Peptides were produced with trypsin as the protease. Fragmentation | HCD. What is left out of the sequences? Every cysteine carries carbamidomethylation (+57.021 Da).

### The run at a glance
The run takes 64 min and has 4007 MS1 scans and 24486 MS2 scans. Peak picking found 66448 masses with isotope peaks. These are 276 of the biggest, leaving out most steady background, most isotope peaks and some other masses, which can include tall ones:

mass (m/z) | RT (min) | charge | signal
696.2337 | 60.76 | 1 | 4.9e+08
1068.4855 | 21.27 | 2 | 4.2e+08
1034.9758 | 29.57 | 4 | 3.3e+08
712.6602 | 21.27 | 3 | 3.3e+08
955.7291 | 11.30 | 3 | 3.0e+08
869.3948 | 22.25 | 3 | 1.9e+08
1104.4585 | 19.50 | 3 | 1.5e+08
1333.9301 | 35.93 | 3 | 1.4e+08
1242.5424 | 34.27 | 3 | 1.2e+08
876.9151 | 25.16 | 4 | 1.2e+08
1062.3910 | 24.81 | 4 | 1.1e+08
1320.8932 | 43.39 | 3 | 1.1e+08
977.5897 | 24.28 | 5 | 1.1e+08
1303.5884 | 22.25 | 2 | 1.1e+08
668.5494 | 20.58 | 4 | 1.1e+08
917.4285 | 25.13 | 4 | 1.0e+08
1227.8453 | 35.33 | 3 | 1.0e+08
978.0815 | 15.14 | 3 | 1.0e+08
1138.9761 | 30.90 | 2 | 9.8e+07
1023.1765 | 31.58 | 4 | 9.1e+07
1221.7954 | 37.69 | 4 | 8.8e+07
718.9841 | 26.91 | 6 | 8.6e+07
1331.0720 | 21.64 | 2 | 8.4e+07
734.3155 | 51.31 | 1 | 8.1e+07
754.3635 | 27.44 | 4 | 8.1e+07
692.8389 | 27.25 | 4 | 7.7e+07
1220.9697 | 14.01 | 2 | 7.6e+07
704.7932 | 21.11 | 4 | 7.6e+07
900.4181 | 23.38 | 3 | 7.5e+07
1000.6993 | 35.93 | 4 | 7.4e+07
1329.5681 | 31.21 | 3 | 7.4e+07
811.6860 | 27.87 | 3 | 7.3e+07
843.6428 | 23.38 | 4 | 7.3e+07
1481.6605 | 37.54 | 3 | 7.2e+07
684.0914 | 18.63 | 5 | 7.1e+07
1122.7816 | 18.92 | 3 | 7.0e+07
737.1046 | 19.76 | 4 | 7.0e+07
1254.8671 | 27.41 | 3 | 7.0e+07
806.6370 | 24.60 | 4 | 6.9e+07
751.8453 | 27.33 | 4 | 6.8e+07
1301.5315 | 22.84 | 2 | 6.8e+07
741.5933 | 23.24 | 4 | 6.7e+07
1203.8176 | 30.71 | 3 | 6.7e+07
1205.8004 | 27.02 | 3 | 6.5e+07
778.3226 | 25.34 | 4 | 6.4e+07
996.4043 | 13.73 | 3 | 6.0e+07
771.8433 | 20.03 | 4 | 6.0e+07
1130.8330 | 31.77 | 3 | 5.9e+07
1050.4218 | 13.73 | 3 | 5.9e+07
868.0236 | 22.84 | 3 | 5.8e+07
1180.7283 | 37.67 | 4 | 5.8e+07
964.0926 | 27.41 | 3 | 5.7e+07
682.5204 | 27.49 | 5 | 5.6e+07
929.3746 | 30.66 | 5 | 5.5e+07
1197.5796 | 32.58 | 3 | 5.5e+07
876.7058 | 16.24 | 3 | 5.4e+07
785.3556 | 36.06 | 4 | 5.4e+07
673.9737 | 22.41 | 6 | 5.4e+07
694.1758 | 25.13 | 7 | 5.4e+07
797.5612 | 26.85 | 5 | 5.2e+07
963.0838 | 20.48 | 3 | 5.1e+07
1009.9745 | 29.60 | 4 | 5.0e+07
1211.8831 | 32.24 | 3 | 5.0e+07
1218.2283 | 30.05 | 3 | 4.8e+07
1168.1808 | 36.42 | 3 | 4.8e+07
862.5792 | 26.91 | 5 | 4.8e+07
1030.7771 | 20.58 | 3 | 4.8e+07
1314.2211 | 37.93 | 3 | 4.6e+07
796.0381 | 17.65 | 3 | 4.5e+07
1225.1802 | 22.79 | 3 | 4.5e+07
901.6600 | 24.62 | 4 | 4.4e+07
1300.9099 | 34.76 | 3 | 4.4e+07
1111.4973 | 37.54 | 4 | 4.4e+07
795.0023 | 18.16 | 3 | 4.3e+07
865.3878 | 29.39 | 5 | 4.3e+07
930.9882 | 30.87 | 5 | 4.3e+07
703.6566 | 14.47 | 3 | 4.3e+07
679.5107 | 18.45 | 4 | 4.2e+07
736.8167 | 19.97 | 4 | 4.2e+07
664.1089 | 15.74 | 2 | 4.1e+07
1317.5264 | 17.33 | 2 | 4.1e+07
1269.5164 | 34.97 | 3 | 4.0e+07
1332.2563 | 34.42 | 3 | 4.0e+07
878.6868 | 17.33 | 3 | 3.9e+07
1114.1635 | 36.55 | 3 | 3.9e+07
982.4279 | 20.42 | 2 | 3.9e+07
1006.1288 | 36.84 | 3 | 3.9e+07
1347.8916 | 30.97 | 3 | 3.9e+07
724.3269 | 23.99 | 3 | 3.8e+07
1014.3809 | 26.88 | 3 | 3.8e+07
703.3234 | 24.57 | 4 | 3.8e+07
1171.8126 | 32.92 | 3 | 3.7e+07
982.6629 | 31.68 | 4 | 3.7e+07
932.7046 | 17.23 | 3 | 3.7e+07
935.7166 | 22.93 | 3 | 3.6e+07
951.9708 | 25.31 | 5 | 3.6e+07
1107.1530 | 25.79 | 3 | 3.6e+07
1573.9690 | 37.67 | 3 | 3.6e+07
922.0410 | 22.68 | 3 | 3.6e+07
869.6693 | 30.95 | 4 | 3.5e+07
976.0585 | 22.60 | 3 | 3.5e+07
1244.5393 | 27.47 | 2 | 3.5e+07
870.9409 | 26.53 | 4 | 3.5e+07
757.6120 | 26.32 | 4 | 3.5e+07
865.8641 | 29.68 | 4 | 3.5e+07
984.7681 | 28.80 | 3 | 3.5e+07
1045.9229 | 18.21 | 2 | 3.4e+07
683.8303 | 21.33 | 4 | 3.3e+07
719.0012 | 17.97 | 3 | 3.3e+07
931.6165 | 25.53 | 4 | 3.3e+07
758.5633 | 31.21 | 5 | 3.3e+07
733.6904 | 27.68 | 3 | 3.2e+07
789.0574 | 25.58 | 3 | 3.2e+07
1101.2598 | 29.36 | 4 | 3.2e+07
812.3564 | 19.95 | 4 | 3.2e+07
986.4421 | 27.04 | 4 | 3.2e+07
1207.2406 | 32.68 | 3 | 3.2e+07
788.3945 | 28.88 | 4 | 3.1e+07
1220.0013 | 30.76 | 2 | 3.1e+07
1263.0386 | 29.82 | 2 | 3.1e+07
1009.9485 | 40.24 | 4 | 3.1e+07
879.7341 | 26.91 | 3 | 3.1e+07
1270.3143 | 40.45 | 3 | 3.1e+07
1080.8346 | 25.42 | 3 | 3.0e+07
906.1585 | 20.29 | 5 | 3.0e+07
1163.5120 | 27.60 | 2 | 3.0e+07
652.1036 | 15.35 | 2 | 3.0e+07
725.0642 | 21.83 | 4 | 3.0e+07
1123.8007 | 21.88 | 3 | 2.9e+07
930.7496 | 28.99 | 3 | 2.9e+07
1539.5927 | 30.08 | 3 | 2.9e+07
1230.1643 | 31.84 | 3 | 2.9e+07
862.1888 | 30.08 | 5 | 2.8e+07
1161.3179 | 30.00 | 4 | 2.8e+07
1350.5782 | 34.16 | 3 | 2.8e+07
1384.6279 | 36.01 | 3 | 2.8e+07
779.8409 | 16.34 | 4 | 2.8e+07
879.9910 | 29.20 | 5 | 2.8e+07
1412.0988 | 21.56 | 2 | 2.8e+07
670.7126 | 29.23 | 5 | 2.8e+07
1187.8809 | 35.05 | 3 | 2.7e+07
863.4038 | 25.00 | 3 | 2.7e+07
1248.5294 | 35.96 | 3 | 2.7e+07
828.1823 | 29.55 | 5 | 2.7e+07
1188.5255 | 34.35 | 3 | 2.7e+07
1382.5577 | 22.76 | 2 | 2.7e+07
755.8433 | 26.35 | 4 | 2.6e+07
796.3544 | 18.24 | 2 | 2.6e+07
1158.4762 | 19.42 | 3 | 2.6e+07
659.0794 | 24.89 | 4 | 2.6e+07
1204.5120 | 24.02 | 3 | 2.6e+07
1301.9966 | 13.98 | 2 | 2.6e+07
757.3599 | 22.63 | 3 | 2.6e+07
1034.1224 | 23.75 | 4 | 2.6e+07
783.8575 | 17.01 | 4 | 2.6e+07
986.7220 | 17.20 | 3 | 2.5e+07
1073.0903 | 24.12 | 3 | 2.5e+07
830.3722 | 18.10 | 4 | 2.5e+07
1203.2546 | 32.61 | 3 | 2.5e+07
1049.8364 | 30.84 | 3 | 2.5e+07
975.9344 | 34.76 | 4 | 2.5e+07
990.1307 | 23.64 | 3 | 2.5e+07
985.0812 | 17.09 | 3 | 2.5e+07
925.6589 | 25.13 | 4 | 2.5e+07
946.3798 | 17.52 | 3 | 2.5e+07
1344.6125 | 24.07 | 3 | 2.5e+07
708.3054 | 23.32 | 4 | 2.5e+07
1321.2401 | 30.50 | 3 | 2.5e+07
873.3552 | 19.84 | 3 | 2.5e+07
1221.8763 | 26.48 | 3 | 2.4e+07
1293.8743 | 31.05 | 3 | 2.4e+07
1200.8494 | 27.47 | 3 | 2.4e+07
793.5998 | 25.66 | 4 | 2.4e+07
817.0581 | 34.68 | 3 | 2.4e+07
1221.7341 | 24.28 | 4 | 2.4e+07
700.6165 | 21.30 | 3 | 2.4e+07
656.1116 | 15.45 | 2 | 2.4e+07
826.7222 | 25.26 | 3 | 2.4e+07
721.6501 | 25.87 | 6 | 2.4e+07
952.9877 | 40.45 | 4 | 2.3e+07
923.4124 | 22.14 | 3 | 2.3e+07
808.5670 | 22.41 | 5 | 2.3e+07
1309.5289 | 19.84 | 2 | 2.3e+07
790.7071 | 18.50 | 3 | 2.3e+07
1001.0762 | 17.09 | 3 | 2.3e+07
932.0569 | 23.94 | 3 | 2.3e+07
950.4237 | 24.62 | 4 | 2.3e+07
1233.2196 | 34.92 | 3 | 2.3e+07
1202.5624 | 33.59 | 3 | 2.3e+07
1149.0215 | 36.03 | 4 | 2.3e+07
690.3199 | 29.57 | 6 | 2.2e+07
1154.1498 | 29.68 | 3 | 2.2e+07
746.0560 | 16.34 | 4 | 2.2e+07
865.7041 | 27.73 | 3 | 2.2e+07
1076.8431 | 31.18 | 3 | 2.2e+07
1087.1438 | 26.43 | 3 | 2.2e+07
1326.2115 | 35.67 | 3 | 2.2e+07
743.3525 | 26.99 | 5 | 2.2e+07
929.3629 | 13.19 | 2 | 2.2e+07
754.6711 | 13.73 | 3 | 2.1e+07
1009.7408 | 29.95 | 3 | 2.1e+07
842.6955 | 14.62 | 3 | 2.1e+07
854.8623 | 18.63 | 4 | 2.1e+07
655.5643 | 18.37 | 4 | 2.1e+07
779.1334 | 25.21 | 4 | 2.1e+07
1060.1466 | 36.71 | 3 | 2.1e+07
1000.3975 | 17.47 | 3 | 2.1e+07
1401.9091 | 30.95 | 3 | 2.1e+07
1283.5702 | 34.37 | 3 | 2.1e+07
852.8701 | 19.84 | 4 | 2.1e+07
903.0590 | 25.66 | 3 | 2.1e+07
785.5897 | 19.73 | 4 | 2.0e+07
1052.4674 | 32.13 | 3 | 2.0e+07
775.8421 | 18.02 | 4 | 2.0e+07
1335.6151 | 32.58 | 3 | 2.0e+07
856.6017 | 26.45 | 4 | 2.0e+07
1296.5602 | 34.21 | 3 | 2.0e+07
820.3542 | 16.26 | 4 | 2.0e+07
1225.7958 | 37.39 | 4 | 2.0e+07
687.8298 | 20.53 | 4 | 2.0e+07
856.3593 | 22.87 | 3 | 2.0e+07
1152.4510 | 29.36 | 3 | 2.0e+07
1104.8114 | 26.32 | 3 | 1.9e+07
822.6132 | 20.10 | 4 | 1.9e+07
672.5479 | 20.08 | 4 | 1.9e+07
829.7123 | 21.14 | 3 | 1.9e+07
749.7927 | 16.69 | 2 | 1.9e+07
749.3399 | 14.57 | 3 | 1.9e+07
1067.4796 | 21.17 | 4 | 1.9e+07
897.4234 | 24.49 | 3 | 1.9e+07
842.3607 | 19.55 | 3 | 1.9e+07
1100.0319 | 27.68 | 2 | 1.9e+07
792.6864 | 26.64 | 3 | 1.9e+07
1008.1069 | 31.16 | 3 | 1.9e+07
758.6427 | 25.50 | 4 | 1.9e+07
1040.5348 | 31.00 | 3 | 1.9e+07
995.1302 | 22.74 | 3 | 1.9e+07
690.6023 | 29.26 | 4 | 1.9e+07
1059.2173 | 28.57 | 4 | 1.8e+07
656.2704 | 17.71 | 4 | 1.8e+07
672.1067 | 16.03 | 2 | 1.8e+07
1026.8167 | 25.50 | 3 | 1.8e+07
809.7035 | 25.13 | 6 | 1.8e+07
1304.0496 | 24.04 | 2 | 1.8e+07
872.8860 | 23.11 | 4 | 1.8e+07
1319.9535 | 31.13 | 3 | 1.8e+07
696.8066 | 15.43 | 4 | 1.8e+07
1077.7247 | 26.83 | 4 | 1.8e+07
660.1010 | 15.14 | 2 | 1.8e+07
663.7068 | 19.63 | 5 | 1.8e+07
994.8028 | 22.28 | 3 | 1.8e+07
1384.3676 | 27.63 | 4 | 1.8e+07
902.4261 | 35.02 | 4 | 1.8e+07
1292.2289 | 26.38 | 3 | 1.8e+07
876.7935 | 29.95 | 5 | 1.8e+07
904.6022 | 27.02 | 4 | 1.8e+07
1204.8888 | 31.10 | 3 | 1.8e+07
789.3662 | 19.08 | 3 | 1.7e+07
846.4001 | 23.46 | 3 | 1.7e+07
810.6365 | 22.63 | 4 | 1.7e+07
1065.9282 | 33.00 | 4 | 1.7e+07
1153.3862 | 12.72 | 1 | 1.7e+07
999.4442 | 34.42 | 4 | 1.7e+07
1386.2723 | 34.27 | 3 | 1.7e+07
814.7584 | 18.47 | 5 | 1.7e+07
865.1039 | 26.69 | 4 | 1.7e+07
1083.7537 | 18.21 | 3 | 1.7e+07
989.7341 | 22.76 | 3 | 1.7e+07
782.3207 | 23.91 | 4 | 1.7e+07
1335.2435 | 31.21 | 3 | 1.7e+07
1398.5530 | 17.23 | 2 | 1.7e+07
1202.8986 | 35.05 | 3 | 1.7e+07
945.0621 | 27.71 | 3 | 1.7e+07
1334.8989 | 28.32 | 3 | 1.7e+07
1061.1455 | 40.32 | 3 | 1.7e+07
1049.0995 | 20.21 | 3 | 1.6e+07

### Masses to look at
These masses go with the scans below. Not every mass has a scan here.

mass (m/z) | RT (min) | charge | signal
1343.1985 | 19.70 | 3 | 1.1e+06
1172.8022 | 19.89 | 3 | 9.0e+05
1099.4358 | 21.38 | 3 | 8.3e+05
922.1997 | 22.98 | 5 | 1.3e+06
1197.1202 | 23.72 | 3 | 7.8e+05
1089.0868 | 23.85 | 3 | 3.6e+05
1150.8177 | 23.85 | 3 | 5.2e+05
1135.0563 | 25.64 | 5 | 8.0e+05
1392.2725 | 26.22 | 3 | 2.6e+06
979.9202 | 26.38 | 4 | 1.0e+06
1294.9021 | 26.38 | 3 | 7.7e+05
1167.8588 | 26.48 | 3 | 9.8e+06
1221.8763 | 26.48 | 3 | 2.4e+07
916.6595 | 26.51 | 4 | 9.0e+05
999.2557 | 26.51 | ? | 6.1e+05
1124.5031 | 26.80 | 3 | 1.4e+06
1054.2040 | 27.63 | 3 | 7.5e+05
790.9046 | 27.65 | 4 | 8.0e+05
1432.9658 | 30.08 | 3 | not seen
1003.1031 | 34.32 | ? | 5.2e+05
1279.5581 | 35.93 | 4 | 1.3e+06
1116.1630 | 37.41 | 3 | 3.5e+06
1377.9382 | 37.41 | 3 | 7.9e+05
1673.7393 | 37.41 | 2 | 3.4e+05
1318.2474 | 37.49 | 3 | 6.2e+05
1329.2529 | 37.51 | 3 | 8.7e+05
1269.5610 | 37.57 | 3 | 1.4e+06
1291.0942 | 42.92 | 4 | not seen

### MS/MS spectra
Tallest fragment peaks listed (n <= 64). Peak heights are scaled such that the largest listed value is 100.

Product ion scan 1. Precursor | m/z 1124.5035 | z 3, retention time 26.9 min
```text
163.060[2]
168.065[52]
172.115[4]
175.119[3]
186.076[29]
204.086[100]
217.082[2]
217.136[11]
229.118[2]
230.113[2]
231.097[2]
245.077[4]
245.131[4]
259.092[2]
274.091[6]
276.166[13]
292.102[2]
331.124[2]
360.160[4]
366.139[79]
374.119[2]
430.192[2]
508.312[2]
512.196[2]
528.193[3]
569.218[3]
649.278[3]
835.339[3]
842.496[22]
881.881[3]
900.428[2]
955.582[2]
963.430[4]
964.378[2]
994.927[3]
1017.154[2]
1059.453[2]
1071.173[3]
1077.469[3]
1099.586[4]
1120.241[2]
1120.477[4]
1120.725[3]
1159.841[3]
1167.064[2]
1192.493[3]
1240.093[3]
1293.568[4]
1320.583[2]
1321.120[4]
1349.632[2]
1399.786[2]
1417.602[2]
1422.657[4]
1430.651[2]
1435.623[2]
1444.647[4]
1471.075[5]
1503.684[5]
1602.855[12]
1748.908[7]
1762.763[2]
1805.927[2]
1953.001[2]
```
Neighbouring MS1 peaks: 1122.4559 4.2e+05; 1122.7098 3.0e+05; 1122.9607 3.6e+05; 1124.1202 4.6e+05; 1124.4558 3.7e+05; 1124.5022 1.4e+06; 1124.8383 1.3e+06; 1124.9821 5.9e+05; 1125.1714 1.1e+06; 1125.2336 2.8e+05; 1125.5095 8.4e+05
Fragment annotation: nothing assigned
Sequence: none found

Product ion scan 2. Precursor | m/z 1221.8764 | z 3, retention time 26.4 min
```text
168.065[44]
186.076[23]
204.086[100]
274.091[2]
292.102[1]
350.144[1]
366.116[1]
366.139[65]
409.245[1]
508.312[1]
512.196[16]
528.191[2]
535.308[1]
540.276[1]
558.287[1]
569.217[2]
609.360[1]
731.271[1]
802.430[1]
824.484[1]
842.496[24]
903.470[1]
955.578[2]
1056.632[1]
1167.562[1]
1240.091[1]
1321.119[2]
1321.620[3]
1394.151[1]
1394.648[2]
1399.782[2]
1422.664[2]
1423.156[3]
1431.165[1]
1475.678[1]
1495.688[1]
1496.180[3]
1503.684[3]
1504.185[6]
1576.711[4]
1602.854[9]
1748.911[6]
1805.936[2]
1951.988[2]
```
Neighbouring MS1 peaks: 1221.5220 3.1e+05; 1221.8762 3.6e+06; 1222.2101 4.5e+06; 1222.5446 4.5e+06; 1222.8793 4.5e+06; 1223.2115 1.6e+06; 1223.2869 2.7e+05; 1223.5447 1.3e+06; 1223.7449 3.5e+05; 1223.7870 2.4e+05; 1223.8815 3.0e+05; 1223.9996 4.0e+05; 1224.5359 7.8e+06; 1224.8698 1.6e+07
Fragment annotation: 535.308 -> y5, 842.496 -> y8 +PPI, 955.578 -> y9 +L, 1056.632 -> y10 +T, 558.287 -> b6, 824.484 -> y8-H2O, 540.276 -> b6-H2O, 168.065 -> HexNAc-2H2O oxonium, 186.076 -> HexNAc-H2O oxonium, 204.086 -> HexNAc oxonium, 274.091 -> NeuAc-H2O oxonium, 292.102 -> NeuAc oxonium, 366.139 -> HexHexNAc oxonium, 512.196 -> HexHexNAcFuc oxonium, 528.191 -> Hex2HexNAc oxonium, 903.470 -> Y2++, 1399.782 -> Y0, 1602.854 -> Y1, 1748.911 -> Y1+Fuc, 1805.936 -> Y2, 1951.988 -> Y2+Fuc, 409.245 -> int TLPP, 508.312 -> int PPITV, 609.360 -> int PPITVT
Sequence: ASN[Glycan:HexNAc5Hex5Fuc1NeuAc1]ATLPPITVTSK at M+1
Confidence: fairly confident, 90%

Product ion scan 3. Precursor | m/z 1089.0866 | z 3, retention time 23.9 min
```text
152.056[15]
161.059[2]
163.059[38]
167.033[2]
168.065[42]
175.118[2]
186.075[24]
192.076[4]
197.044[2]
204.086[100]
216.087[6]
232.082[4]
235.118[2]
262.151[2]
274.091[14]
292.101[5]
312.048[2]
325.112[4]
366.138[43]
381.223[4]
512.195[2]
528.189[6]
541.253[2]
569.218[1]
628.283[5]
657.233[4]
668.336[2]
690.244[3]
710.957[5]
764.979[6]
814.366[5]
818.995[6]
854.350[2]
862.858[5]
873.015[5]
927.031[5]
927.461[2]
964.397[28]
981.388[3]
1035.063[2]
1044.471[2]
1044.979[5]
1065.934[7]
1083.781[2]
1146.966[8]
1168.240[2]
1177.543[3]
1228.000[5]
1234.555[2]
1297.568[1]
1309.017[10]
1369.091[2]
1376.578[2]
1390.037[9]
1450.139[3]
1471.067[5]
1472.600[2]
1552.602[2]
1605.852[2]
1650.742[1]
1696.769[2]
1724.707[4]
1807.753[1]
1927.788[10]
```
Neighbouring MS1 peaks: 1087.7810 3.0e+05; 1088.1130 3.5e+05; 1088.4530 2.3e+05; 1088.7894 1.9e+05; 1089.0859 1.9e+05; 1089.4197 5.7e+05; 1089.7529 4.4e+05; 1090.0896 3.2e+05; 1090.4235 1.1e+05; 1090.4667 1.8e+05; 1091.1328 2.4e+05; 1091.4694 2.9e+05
Fragment annotation: 381.223 -> y3 +PHK, 541.253 -> y4 +C, 628.283 -> y5 +S, 814.366 -> y6 +W, 1177.543 -> y9 +SYL, 168.065 -> HexNAc-2H2O oxonium, 186.075 -> HexNAc-H2O oxonium, 204.086 -> HexNAc oxonium, 366.138 -> HexHexNAc oxonium, 528.189 -> Hex2HexNAc oxonium, 710.957 -> Y2+++, 764.979 -> Y3+++, 818.995 -> Y4+++, 862.858 -> Y0++, 873.015 -> Y5+++, 964.397 -> Y1++, 1065.934 -> Y2++, 1146.966 -> Y3++, 1228.000 -> Y4++, 1309.017 -> Y5++, 1724.707 -> Y0, 1927.788 -> Y1, 235.118 -> int PH
Sequence: CSGNESYLWSCPHK with an N-glycan of about 1541 Da, composition not settled
Confidence: fairly confident, 90%

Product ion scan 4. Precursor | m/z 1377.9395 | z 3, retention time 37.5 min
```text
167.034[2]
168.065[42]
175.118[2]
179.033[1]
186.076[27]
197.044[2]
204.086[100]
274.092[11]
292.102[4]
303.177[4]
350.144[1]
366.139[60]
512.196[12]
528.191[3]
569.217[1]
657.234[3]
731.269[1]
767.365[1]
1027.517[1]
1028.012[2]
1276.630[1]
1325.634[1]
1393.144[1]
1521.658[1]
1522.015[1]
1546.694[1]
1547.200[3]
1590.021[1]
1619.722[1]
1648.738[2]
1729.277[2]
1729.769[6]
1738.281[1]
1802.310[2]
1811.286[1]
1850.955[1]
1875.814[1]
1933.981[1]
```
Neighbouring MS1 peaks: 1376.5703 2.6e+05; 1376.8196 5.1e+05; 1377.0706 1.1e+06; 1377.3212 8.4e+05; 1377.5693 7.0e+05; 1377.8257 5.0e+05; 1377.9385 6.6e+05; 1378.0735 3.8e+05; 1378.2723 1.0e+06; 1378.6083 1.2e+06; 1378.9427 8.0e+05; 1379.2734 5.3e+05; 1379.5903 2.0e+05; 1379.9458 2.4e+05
Fragment annotation: nothing assigned
Sequence: unassigned

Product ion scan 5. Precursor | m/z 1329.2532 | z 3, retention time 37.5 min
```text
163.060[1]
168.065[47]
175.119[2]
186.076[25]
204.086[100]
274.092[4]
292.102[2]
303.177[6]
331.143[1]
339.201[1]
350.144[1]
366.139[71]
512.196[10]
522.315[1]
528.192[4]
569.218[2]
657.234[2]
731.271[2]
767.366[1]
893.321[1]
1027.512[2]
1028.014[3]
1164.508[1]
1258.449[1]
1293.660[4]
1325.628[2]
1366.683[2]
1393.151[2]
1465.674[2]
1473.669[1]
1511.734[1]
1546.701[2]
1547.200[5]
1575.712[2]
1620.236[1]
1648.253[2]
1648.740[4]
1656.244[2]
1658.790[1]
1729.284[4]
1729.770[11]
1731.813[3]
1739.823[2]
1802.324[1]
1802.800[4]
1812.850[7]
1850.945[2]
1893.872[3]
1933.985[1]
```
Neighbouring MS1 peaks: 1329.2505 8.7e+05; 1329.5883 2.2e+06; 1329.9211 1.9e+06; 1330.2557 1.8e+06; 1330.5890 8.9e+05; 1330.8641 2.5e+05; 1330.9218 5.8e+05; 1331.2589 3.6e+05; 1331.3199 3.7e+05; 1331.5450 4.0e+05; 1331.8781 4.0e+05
Fragment annotation: 175.119 -> y1 +R, 303.177 -> y3 +GA, 767.366 -> y7, 331.143 -> b3 +GLC, 1658.790 -> b17-H2O, 168.065 -> HexNAc-2H2O oxonium, 186.076 -> HexNAc-H2O oxonium, 204.086 -> HexNAc oxonium, 366.139 -> HexHexNAc oxonium, 512.196 -> HexHexNAcFuc oxonium, 528.192 -> Hex2HexNAc oxonium, 1027.512 -> Y1++, 1850.945 -> Y0, 1028.014 -> Y1++ isotope
Sequence: GLCVLSVGANLTTFDGAR, glycosylated (about 2134 Da of glycan, composition uncertain), taking the precursor as the M+1 isotope peak
Confidence: fairly confident, 90%

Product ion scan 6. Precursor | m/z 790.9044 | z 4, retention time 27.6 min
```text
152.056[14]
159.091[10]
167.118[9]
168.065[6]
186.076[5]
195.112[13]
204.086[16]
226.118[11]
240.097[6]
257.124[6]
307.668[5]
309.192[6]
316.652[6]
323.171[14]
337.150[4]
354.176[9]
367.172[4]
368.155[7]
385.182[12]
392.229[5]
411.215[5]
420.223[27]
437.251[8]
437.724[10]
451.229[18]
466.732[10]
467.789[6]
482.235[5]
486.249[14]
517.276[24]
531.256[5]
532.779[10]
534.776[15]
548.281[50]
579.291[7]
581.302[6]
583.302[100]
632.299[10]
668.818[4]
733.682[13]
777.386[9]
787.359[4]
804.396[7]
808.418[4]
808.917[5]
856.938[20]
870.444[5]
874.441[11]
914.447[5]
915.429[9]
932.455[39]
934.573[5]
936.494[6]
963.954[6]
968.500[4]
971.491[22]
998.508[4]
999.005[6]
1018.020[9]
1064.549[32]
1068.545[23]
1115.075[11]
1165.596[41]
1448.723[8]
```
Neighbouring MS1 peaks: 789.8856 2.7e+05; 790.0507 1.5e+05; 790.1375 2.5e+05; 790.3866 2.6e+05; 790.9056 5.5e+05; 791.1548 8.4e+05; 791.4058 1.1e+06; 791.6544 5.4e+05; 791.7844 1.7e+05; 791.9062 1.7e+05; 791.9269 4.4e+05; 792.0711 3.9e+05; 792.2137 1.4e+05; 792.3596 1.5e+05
Fragment annotation: 777.386 -> y7, 874.441 -> y8 +P, 437.724 -> y8++, 971.491 -> y9 +P, 486.249 -> y9++, 1068.545 -> y10 +P, 534.776 -> y10++, 1165.596 -> y11 +P, 583.302 -> y11++, 808.418 -> y15++, 856.938 -> y16++ +P, 1018.020 -> y19++ +PPQ, 1115.075 -> y21++ +PP, 257.124 -> b2 +QQ, 385.182 -> b3 +Q, 482.235 -> b4 +P, 579.291 -> b5 +P, 804.396 -> b7 +PQ, 932.455 -> b8 +Q, 1448.723 -> b13, 240.097 -> b2-NH3, 367.172 -> b3-H2O, 368.155 -> b3-NH3, 914.447 -> b8-H2O, 915.429 -> b8-NH3, 167.118 -> int PP-CO, 195.112 -> int PP, 226.118 -> int QP, 323.171 -> int QPP, 354.176 -> int QQP, 420.223 -> int QPPP, 451.229 -> int QQPP, 517.276 -> int PPPPQ, 548.281 -> int PPPQQ, 808.917 -> y15++ isotope
Sequence: QQQPPPQQPPPPQPPPQQPPPPPSYSPAR
Confidence: confident, 98%

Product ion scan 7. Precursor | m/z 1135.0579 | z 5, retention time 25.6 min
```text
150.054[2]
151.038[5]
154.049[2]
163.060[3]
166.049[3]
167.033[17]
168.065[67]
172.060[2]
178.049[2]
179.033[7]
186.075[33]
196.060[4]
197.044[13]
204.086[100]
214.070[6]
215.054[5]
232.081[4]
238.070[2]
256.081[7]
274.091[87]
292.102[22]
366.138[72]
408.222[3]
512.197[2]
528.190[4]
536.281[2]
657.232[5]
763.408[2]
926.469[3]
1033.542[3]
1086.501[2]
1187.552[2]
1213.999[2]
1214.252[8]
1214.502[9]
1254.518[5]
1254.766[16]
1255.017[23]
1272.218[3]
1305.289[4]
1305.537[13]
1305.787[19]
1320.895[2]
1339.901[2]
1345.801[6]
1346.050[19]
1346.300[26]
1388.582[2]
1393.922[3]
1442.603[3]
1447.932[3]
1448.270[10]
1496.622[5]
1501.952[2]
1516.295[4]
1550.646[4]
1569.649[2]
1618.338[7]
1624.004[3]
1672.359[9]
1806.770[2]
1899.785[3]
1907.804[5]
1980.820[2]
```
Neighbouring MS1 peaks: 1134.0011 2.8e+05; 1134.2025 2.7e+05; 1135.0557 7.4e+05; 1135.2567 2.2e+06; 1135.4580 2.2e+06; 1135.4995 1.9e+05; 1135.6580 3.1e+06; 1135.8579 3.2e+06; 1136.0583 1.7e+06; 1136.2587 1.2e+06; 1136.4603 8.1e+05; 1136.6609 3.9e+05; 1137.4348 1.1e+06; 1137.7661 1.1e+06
Fragment annotation: 408.222 -> y4, 536.281 -> y5 +Q, 763.408 -> y7 +NL, 926.469 -> y8 +Y, 1086.501 -> y9 +C, 1187.552 -> y10 +T, 1254.518 -> b20-H2O++, 168.065 -> HexNAc-2H2O oxonium, 186.075 -> HexNAc-H2O oxonium, 204.086 -> HexNAc oxonium, 274.091 -> NeuAc-H2O oxonium, 292.102 -> NeuAc oxonium, 366.138 -> HexHexNAc oxonium, 512.197 -> HexHexNAcFuc oxonium, 528.190 -> Hex2HexNAc oxonium, 657.232 -> HexHexNAcNeuAc oxonium, 1320.895 -> Y1+Fuc+++, 1339.901 -> Y2+++, 1388.582 -> Y2+Fuc+++, 1393.922 -> Y3+++, 1447.932 -> Y4+++, 1501.952 -> Y5+++, 1907.804 -> Y1++, 1980.820 -> Y1+Fuc++, 1448.270 -> Y4+++ isotope
Sequence: SCQDINECEHRNHTCNLQQTCYNLQGGFK, carrying an N-glycan of composition HexNAc4Hex5Fuc1NeuAc1 (+2059.735 Da) at an undetermined site
Confidence: fairly confident, 90%

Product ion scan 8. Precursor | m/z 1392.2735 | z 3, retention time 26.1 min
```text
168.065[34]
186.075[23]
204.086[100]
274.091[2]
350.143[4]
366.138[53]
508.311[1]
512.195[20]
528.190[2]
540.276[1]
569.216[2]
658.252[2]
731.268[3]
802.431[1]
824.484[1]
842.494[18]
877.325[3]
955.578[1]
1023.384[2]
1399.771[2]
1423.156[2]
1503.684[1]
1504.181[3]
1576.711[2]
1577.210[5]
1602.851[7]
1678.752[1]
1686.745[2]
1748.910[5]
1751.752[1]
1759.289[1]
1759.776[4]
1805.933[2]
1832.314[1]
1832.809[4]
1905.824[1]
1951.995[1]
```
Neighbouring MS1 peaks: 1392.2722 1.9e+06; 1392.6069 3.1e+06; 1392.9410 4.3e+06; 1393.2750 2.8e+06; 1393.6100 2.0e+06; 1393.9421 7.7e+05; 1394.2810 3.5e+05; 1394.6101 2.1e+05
Fragment annotation: nothing assigned
Sequence: no reliable match

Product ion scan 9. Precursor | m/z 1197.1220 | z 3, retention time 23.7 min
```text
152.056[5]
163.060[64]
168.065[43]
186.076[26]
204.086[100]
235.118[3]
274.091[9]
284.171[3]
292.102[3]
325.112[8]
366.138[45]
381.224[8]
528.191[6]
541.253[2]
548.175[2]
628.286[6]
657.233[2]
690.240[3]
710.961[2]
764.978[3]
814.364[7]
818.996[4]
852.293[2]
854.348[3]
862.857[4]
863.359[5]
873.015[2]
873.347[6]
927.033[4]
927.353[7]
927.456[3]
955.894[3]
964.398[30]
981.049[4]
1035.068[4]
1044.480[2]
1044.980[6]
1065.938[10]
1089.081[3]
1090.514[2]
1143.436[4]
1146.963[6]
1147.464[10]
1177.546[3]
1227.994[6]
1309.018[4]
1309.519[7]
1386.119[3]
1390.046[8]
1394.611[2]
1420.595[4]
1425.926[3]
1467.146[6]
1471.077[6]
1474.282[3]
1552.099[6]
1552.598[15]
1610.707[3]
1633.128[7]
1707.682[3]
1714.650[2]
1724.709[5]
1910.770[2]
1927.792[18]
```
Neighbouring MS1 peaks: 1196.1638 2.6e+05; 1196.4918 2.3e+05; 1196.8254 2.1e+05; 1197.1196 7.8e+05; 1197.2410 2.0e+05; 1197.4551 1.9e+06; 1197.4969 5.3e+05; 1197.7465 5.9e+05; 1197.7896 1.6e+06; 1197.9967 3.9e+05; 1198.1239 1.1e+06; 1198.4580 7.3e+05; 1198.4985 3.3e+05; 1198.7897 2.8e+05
Fragment annotation: 284.171 -> y2 +HK, 381.224 -> y3 +P, 541.253 -> y4 +C, 628.286 -> y5 +S, 814.364 -> y6 +W, 927.456 -> y7 +L, 1090.514 -> y8 +Y, 1177.546 -> y9 +S, 548.175 -> b5, 168.065 -> HexNAc-2H2O oxonium, 186.076 -> HexNAc-H2O oxonium, 204.086 -> HexNAc oxonium, 366.138 -> HexHexNAc oxonium, 528.191 -> Hex2HexNAc oxonium, 710.961 -> Y2+++, 764.978 -> Y3+++, 818.996 -> Y4+++, 862.857 -> Y0++, 873.015 -> Y5+++, 964.398 -> Y1++, 1065.938 -> Y2++, 1146.963 -> Y3++, 1227.994 -> Y4++, 1309.018 -> Y5++, 1724.709 -> Y0, 1927.792 -> Y1, 235.118 -> int PH, 863.359 -> Y0++ isotope, 873.347 -> Y5+++ isotope, 1147.464 -> Y3++ isotope, 1309.519 -> Y5++ isotope
Sequence: CSGNESYLWSCPHK, glycosylated (about 1865 Da of glycan, composition uncertain)
Confidence: fairly confident, 90%

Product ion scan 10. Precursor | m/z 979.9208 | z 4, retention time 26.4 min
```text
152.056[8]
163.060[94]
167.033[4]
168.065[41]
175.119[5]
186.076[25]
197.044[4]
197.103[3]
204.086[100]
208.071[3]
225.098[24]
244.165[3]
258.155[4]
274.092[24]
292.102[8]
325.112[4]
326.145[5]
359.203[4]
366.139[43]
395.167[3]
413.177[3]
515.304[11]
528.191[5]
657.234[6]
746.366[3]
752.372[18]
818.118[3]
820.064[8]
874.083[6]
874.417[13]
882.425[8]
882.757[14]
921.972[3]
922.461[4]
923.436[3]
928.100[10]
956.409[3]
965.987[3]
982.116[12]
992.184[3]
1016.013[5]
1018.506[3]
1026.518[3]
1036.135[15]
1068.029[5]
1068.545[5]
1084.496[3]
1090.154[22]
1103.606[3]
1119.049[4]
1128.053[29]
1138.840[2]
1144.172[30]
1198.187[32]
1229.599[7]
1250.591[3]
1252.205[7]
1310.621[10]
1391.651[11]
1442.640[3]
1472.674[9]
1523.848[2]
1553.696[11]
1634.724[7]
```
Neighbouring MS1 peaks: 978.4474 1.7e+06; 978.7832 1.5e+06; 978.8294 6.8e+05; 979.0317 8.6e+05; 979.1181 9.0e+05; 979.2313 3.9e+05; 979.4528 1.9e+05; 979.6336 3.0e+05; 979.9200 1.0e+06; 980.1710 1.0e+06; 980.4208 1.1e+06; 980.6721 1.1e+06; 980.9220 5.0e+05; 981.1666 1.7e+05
Fragment annotation: 175.119 -> y1 +R, 359.203 -> y3 +PS, 515.304 -> y4 +R, 258.155 -> y4++, 225.098 -> b2 +SH, 326.145 -> b3 +T, 413.177 -> b4 +S, 395.167 -> b4-H2O, 197.103 -> a2, 168.065 -> HexNAc-2H2O oxonium, 186.076 -> HexNAc-H2O oxonium, 204.086 -> HexNAc oxonium, 366.139 -> HexHexNAc oxonium, 528.191 -> Hex2HexNAc oxonium, 752.372 -> Y1+++, 820.064 -> Y2+++, 874.083 -> Y3+++, 928.100 -> Y4+++, 982.116 -> Y5+++, 1026.518 -> Y0++, 1128.053 -> Y1++, 1229.599 -> Y2++, 1310.621 -> Y3++, 1391.651 -> Y4++, 1472.674 -> Y5++, 874.417 -> Y3+++ isotope
Sequence: SHTSPAINDTVIWDRPSR carrying about 1865 Da of N-glycan of unsettled composition
Confidence: fairly confident, 90%

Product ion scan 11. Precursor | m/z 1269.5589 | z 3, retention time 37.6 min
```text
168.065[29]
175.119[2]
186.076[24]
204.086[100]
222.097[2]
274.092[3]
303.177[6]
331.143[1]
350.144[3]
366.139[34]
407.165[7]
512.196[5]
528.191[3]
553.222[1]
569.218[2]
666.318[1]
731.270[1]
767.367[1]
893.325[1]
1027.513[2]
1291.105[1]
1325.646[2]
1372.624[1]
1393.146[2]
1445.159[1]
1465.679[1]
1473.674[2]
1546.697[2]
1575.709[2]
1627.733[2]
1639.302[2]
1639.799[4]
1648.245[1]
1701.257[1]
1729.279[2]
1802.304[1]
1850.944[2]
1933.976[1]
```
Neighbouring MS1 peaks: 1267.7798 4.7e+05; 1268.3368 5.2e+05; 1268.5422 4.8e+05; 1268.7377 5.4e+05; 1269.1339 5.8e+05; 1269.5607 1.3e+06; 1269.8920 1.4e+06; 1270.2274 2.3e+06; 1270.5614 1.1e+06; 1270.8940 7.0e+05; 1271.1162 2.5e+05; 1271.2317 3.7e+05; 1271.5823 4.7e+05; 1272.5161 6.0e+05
Fragment annotation: 175.119 -> y1 +R, 303.177 -> y3 +GA, 666.318 -> y6 +TFD, 767.367 -> y7 +T, 331.143 -> b3 +GLC, 168.065 -> HexNAc-2H2O oxonium, 186.076 -> HexNAc-H2O oxonium, 204.086 -> HexNAc oxonium, 366.139 -> HexHexNAc oxonium, 512.196 -> HexHexNAcFuc oxonium, 528.191 -> Hex2HexNAc oxonium, 1027.513 -> Y1++, 1291.105 -> Y4++, 1850.944 -> Y0
Sequence: GLCVLSVGANLTTFDGAR plus an N-glycan near 1956 Da; its composition is open
Confidence: fairly confident, 90%

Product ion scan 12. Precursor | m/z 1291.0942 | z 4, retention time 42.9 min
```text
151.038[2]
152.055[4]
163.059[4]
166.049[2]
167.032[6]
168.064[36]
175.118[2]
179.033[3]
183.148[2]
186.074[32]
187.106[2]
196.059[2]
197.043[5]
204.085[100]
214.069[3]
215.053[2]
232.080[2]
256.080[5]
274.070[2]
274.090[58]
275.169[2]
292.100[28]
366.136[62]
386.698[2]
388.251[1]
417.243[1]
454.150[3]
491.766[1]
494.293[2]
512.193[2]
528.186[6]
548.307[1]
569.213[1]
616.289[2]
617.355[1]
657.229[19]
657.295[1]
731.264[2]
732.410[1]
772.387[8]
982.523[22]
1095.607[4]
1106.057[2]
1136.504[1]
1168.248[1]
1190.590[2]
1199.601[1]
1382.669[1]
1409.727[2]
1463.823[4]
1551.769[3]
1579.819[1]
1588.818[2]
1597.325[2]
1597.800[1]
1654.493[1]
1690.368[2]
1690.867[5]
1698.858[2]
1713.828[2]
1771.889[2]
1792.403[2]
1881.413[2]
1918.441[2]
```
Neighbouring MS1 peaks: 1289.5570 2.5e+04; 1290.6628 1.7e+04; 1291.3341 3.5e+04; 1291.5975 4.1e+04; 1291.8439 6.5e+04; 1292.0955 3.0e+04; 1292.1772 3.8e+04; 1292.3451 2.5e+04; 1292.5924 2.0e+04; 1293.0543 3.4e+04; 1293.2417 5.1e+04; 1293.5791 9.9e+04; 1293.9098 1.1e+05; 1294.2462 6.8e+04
Fragment annotation: nothing assigned
Sequence: unidentified

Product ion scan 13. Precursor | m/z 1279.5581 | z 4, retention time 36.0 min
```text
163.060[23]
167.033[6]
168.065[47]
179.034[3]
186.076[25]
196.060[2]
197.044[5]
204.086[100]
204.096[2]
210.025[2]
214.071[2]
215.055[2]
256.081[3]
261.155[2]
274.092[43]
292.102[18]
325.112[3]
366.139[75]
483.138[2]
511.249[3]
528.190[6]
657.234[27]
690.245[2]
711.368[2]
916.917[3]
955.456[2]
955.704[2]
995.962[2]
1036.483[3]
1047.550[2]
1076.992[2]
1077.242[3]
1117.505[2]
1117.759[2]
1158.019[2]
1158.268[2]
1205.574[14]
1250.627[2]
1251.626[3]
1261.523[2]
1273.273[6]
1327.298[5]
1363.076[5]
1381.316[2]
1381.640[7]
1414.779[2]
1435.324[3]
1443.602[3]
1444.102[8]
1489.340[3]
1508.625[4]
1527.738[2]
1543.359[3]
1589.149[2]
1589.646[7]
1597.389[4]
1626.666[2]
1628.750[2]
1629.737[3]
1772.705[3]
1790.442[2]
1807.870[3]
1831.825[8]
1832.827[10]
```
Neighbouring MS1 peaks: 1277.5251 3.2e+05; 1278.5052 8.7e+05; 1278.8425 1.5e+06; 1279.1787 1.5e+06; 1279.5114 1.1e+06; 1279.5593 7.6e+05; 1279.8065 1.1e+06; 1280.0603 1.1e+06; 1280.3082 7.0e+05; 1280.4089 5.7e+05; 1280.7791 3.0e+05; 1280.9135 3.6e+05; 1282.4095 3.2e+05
Fragment annotation: nothing assigned
Sequence: not identified

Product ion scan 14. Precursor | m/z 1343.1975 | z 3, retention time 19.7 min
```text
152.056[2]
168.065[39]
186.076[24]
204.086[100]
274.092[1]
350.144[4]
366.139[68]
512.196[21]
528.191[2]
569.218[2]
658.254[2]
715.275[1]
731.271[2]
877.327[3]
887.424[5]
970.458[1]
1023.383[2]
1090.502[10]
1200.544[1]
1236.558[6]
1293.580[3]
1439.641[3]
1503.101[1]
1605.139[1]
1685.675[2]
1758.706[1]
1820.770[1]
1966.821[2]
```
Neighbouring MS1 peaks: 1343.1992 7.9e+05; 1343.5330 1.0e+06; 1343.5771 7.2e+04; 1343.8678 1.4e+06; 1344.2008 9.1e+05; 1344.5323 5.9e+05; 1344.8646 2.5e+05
Fragment annotation: nothing assigned
Sequence: unassigned

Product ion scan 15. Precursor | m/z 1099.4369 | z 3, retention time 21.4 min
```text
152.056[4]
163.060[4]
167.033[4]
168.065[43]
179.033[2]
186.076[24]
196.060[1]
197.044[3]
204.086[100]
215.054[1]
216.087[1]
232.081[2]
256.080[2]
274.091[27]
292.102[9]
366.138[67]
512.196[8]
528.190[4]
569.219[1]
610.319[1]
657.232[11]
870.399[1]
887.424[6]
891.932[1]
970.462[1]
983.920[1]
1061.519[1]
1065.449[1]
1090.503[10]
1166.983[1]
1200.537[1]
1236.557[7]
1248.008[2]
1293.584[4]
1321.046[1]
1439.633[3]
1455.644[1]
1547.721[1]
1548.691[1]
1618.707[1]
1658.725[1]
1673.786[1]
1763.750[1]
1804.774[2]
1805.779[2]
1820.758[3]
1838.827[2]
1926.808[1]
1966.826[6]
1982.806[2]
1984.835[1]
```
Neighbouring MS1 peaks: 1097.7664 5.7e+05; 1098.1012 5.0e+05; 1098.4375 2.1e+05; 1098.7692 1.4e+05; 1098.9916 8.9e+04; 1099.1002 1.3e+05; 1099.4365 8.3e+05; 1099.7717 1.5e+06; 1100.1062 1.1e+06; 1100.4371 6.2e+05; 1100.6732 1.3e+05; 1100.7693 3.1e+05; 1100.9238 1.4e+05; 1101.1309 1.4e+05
Fragment annotation: nothing assigned
Sequence: unidentified

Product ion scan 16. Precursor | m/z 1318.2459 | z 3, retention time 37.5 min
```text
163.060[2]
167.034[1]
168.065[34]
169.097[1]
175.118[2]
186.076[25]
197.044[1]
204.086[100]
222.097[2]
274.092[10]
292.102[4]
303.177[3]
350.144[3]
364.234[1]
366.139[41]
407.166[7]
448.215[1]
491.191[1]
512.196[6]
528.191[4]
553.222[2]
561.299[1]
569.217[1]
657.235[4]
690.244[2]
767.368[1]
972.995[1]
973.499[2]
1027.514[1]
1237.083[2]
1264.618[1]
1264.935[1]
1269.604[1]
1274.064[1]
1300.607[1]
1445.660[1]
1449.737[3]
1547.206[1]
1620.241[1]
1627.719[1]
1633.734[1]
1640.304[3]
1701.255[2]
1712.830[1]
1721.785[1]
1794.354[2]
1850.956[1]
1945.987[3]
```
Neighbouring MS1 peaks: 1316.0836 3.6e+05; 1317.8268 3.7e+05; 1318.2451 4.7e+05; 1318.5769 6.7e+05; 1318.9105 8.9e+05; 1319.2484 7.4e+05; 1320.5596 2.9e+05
Fragment annotation: nothing assigned
Sequence: no confident match

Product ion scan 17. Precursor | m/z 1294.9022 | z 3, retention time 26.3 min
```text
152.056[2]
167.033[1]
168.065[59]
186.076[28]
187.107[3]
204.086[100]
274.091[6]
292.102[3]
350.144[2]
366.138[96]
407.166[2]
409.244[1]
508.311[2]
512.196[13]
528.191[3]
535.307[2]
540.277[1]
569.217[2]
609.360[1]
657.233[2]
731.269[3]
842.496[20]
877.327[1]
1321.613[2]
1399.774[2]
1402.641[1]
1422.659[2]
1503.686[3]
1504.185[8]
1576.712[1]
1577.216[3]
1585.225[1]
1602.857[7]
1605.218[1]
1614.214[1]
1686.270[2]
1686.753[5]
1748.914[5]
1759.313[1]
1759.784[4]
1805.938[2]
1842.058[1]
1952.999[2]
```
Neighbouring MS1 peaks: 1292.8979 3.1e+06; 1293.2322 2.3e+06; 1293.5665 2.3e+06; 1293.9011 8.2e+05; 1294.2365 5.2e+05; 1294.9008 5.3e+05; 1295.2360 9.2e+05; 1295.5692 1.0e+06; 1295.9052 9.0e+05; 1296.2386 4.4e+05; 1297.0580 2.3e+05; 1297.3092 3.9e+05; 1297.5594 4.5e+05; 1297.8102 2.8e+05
Fragment annotation: nothing assigned
Sequence: not identified

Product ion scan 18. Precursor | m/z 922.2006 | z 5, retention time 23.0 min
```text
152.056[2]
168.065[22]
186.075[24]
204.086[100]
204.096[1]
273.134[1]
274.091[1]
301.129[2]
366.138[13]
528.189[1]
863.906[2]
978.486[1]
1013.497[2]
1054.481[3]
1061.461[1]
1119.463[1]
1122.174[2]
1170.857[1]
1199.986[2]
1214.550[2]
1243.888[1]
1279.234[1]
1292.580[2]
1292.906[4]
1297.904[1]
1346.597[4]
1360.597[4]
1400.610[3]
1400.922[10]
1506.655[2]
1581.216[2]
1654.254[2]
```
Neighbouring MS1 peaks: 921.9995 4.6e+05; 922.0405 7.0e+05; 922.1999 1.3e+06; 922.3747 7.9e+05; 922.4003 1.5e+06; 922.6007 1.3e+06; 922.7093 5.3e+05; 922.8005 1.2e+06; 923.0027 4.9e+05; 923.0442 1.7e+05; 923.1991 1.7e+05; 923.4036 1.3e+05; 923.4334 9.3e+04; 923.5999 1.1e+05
Fragment annotation: nothing assigned
Sequence: no reliable match

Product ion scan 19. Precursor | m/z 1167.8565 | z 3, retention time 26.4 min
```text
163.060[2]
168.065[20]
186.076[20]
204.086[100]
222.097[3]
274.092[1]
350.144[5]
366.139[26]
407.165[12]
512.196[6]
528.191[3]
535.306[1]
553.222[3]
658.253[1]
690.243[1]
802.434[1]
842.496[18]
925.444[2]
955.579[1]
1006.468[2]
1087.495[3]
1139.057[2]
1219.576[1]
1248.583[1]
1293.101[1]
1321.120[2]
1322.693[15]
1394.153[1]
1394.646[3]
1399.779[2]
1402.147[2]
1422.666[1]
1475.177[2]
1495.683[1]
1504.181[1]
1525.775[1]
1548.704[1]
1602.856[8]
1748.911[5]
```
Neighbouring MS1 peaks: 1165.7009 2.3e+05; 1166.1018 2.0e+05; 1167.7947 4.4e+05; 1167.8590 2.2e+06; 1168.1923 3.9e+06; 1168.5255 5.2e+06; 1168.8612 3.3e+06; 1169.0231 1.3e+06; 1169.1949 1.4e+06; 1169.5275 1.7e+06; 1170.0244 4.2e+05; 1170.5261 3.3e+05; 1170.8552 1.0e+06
Fragment annotation: 535.306 -> y5, 842.496 -> y8 +PPI, 955.579 -> y9 +L, 168.065 -> HexNAc-2H2O oxonium, 186.076 -> HexNAc-H2O oxonium, 204.086 -> HexNAc oxonium, 366.139 -> HexHexNAc oxonium, 512.196 -> HexHexNAcFuc oxonium, 528.191 -> Hex2HexNAc oxonium, 1399.779 -> Y0, 1602.856 -> Y1, 1748.911 -> Y1+Fuc
Sequence: ASNATLPPITVTSK with an N-glycan of about 2102 Da, composition not settled
Confidence: fairly confident, 90%

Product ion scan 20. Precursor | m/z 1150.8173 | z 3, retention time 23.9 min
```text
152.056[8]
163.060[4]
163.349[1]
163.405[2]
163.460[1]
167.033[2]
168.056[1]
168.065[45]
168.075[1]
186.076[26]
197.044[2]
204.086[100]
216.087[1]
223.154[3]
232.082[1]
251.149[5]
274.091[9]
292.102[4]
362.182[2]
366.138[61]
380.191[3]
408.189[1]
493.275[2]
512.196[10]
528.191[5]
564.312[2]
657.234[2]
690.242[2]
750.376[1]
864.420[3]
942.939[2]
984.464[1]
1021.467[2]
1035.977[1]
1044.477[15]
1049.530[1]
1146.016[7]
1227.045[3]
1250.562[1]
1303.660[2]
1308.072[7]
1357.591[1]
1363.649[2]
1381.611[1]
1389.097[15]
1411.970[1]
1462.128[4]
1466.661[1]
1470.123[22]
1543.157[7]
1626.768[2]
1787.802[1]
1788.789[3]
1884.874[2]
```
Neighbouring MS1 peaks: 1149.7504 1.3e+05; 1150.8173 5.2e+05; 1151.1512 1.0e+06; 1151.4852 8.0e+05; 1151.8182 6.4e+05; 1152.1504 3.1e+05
Fragment annotation: 408.189 -> y3 +CTK, 1021.467 -> y9, 251.149 -> b2 +HL, 380.191 -> b3 +E, 493.275 -> b4 +L, 564.312 -> b5 +A, 750.376 -> b7 +GE, 864.420 -> b8 +N, 1250.562 -> b12, 1363.649 -> b13 +I, 362.182 -> b3-H2O, 223.154 -> a2, 168.065 -> HexNAc-2H2O oxonium, 186.076 -> HexNAc-H2O oxonium, 204.086 -> HexNAc oxonium, 366.138 -> HexHexNAc oxonium, 512.196 -> HexHexNAcFuc oxonium, 528.191 -> Hex2HexNAc oxonium, 942.939 -> Y0++, 1044.477 -> Y1++, 1146.016 -> Y2++, 1227.045 -> Y3++, 1308.072 -> Y4++, 1389.097 -> Y5++, 1884.874 -> Y0
Sequence: HLELAGENPSSDINCTK plus an N-glycan near 1566 Da; its composition is open
Confidence: fairly confident, 90%

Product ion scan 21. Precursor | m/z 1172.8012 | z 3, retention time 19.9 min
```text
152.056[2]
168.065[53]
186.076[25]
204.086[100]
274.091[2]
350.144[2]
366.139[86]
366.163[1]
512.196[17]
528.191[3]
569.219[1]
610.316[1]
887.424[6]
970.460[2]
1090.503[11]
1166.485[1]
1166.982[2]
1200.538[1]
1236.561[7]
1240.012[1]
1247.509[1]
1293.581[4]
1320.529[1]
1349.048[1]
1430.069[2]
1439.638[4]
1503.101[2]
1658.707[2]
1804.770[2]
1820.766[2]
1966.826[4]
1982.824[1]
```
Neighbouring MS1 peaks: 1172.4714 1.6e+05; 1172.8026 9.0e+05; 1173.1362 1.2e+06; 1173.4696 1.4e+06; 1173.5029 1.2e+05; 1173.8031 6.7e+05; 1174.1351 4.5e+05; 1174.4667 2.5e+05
Fragment annotation: nothing assigned
Sequence: none found

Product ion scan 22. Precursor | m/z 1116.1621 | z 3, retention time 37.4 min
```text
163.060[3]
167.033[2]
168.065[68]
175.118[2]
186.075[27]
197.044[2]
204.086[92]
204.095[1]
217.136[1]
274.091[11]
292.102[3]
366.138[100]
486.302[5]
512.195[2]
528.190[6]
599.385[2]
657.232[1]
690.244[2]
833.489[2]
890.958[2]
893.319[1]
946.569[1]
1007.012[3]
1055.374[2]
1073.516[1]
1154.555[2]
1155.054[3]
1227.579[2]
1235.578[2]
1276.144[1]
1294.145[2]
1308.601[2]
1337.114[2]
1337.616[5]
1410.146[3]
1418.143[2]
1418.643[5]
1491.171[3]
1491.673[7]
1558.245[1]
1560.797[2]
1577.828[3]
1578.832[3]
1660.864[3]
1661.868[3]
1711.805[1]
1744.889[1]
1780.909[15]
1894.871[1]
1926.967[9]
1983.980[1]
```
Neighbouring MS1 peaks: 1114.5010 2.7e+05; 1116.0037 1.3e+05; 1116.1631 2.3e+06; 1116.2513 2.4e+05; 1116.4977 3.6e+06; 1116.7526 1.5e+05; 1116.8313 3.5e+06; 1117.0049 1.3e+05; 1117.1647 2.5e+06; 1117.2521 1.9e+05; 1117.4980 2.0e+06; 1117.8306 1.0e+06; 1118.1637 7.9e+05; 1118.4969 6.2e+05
Fragment annotation: 175.118 -> y1 +R, 486.302 -> y4 +PTL, 599.385 -> y5 +L, 833.489 -> y7 +SF, 946.569 -> y8 +L, 217.136 -> a2, 168.065 -> HexNAc-2H2O oxonium, 186.075 -> HexNAc-H2O oxonium, 204.086 -> HexNAc oxonium, 366.138 -> HexHexNAc oxonium, 512.195 -> HexHexNAcFuc oxonium, 528.190 -> Hex2HexNAc oxonium, 890.958 -> Y1++, 1073.516 -> Y3++, 1154.555 -> Y4++, 1235.578 -> Y5++, 1577.828 -> Y0, 1780.909 -> Y1, 1926.967 -> Y1+Fuc, 1983.980 -> Y2, 1155.054 -> Y4++ isotope, 1578.832 -> Y0 isotope
Sequence: MIENGSLSFLPTLR with an N-glycan of about 1769 Da, composition not settled
Confidence: fairly confident, 90%

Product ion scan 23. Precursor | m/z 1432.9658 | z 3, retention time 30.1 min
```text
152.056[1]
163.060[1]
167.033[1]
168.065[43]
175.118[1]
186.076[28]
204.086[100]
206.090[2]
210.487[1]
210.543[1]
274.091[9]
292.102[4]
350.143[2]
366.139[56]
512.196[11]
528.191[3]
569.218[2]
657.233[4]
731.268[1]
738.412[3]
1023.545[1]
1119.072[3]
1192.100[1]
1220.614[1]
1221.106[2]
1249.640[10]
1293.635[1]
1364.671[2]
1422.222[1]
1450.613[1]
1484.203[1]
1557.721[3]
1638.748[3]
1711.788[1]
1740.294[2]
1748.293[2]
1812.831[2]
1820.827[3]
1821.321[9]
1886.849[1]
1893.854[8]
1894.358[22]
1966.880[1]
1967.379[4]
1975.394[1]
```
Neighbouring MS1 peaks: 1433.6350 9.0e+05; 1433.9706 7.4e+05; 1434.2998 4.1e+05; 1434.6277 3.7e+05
Fragment annotation: 175.118 -> y1 +R, 738.412 -> y6, 1023.545 -> y9 +GLD, 1249.640 -> y11 +PE, 1364.671 -> y12 +D, 168.065 -> HexNAc-2H2O oxonium, 186.076 -> HexNAc-H2O oxonium, 204.086 -> HexNAc oxonium, 274.091 -> NeuAc-H2O oxonium, 292.102 -> NeuAc oxonium, 366.139 -> HexHexNAc oxonium, 512.196 -> HexHexNAcFuc oxonium, 528.191 -> Hex2HexNAc oxonium, 657.233 -> HexHexNAcNeuAc oxonium, 1119.072 -> Y1++, 1192.100 -> Y1+Fuc++, 1220.614 -> Y2++, 1293.635 -> Y2+Fuc++, 1221.106 -> Y2++ isotope
Sequence: VGN[Glycan:HexNAc5Hex5Fuc1NeuAc1]VTAKDPEGLDISYSLR
Confidence: fairly confident, 90%

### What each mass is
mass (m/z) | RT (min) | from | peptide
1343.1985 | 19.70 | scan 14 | not assigned
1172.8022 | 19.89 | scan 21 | not assigned
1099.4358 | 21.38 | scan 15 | not assigned
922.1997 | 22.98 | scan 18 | not assigned
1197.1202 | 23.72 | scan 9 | CSGNESYLWSCPHK with an N-glycan of about 1865 Da, composition not settled
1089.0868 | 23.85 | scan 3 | CSGNESYLWSCPHK carrying about 1541 Da of N-glycan of unsettled composition
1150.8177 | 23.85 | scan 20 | HLELAGENPSSDINCTK, glycosylated (about 1566 Da of glycan, composition uncertain)
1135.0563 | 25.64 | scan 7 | SCQDINECEHRNHTCNLQQTCYNLQGGFK + an N-glycan of composition HexNAc4Hex5Fuc1NeuAc1 (+2059.735 Da) (site open)
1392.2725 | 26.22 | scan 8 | not assigned
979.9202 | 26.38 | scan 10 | SHTSPAINDTVIWDRPSR carrying about 1865 Da of N-glycan of unsettled composition
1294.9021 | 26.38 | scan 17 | not assigned
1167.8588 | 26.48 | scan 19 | ASNATLPPITVTSK carrying about 2102 Da of N-glycan of unsettled composition
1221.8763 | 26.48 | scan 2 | ASN[Glycan:HexNAc5Hex5Fuc1NeuAc1]ATLPPITVTSK at M+1
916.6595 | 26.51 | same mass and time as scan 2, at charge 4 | ASN[Glycan:HexNAc5Hex5Fuc1NeuAc1]ATLPPITVTSK at M+1
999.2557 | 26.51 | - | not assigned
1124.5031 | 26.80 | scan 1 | not assigned
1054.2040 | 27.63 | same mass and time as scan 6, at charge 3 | QQQPPPQQPPPPQPPPQQPPPPPSYSPAR
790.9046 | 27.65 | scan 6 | QQQPPPQQPPPPQPPPQQPPPPPSYSPAR
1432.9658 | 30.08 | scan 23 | VGN[Glycan:HexNAc5Hex5Fuc1NeuAc1]VTAKDPEGLDISYSLR
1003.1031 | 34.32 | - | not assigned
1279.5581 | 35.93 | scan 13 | not assigned
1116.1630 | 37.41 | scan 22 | MIENGSLSFLPTLR carrying about 1769 Da of N-glycan of unsettled composition
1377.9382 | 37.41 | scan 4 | not assigned
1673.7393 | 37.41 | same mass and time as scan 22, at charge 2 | MIENGSLSFLPTLR plus an N-glycan near 1769 Da; its composition is open
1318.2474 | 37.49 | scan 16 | not assigned
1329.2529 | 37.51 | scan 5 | GLCVLSVGANLTTFDGAR carrying about 2134 Da of N-glycan of unsettled composition, taking the precursor as the M+1 isotope peak
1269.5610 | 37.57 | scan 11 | GLCVLSVGANLTTFDGAR with an N-glycan of about 1956 Da, composition not settled
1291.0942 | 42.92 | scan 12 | not assigned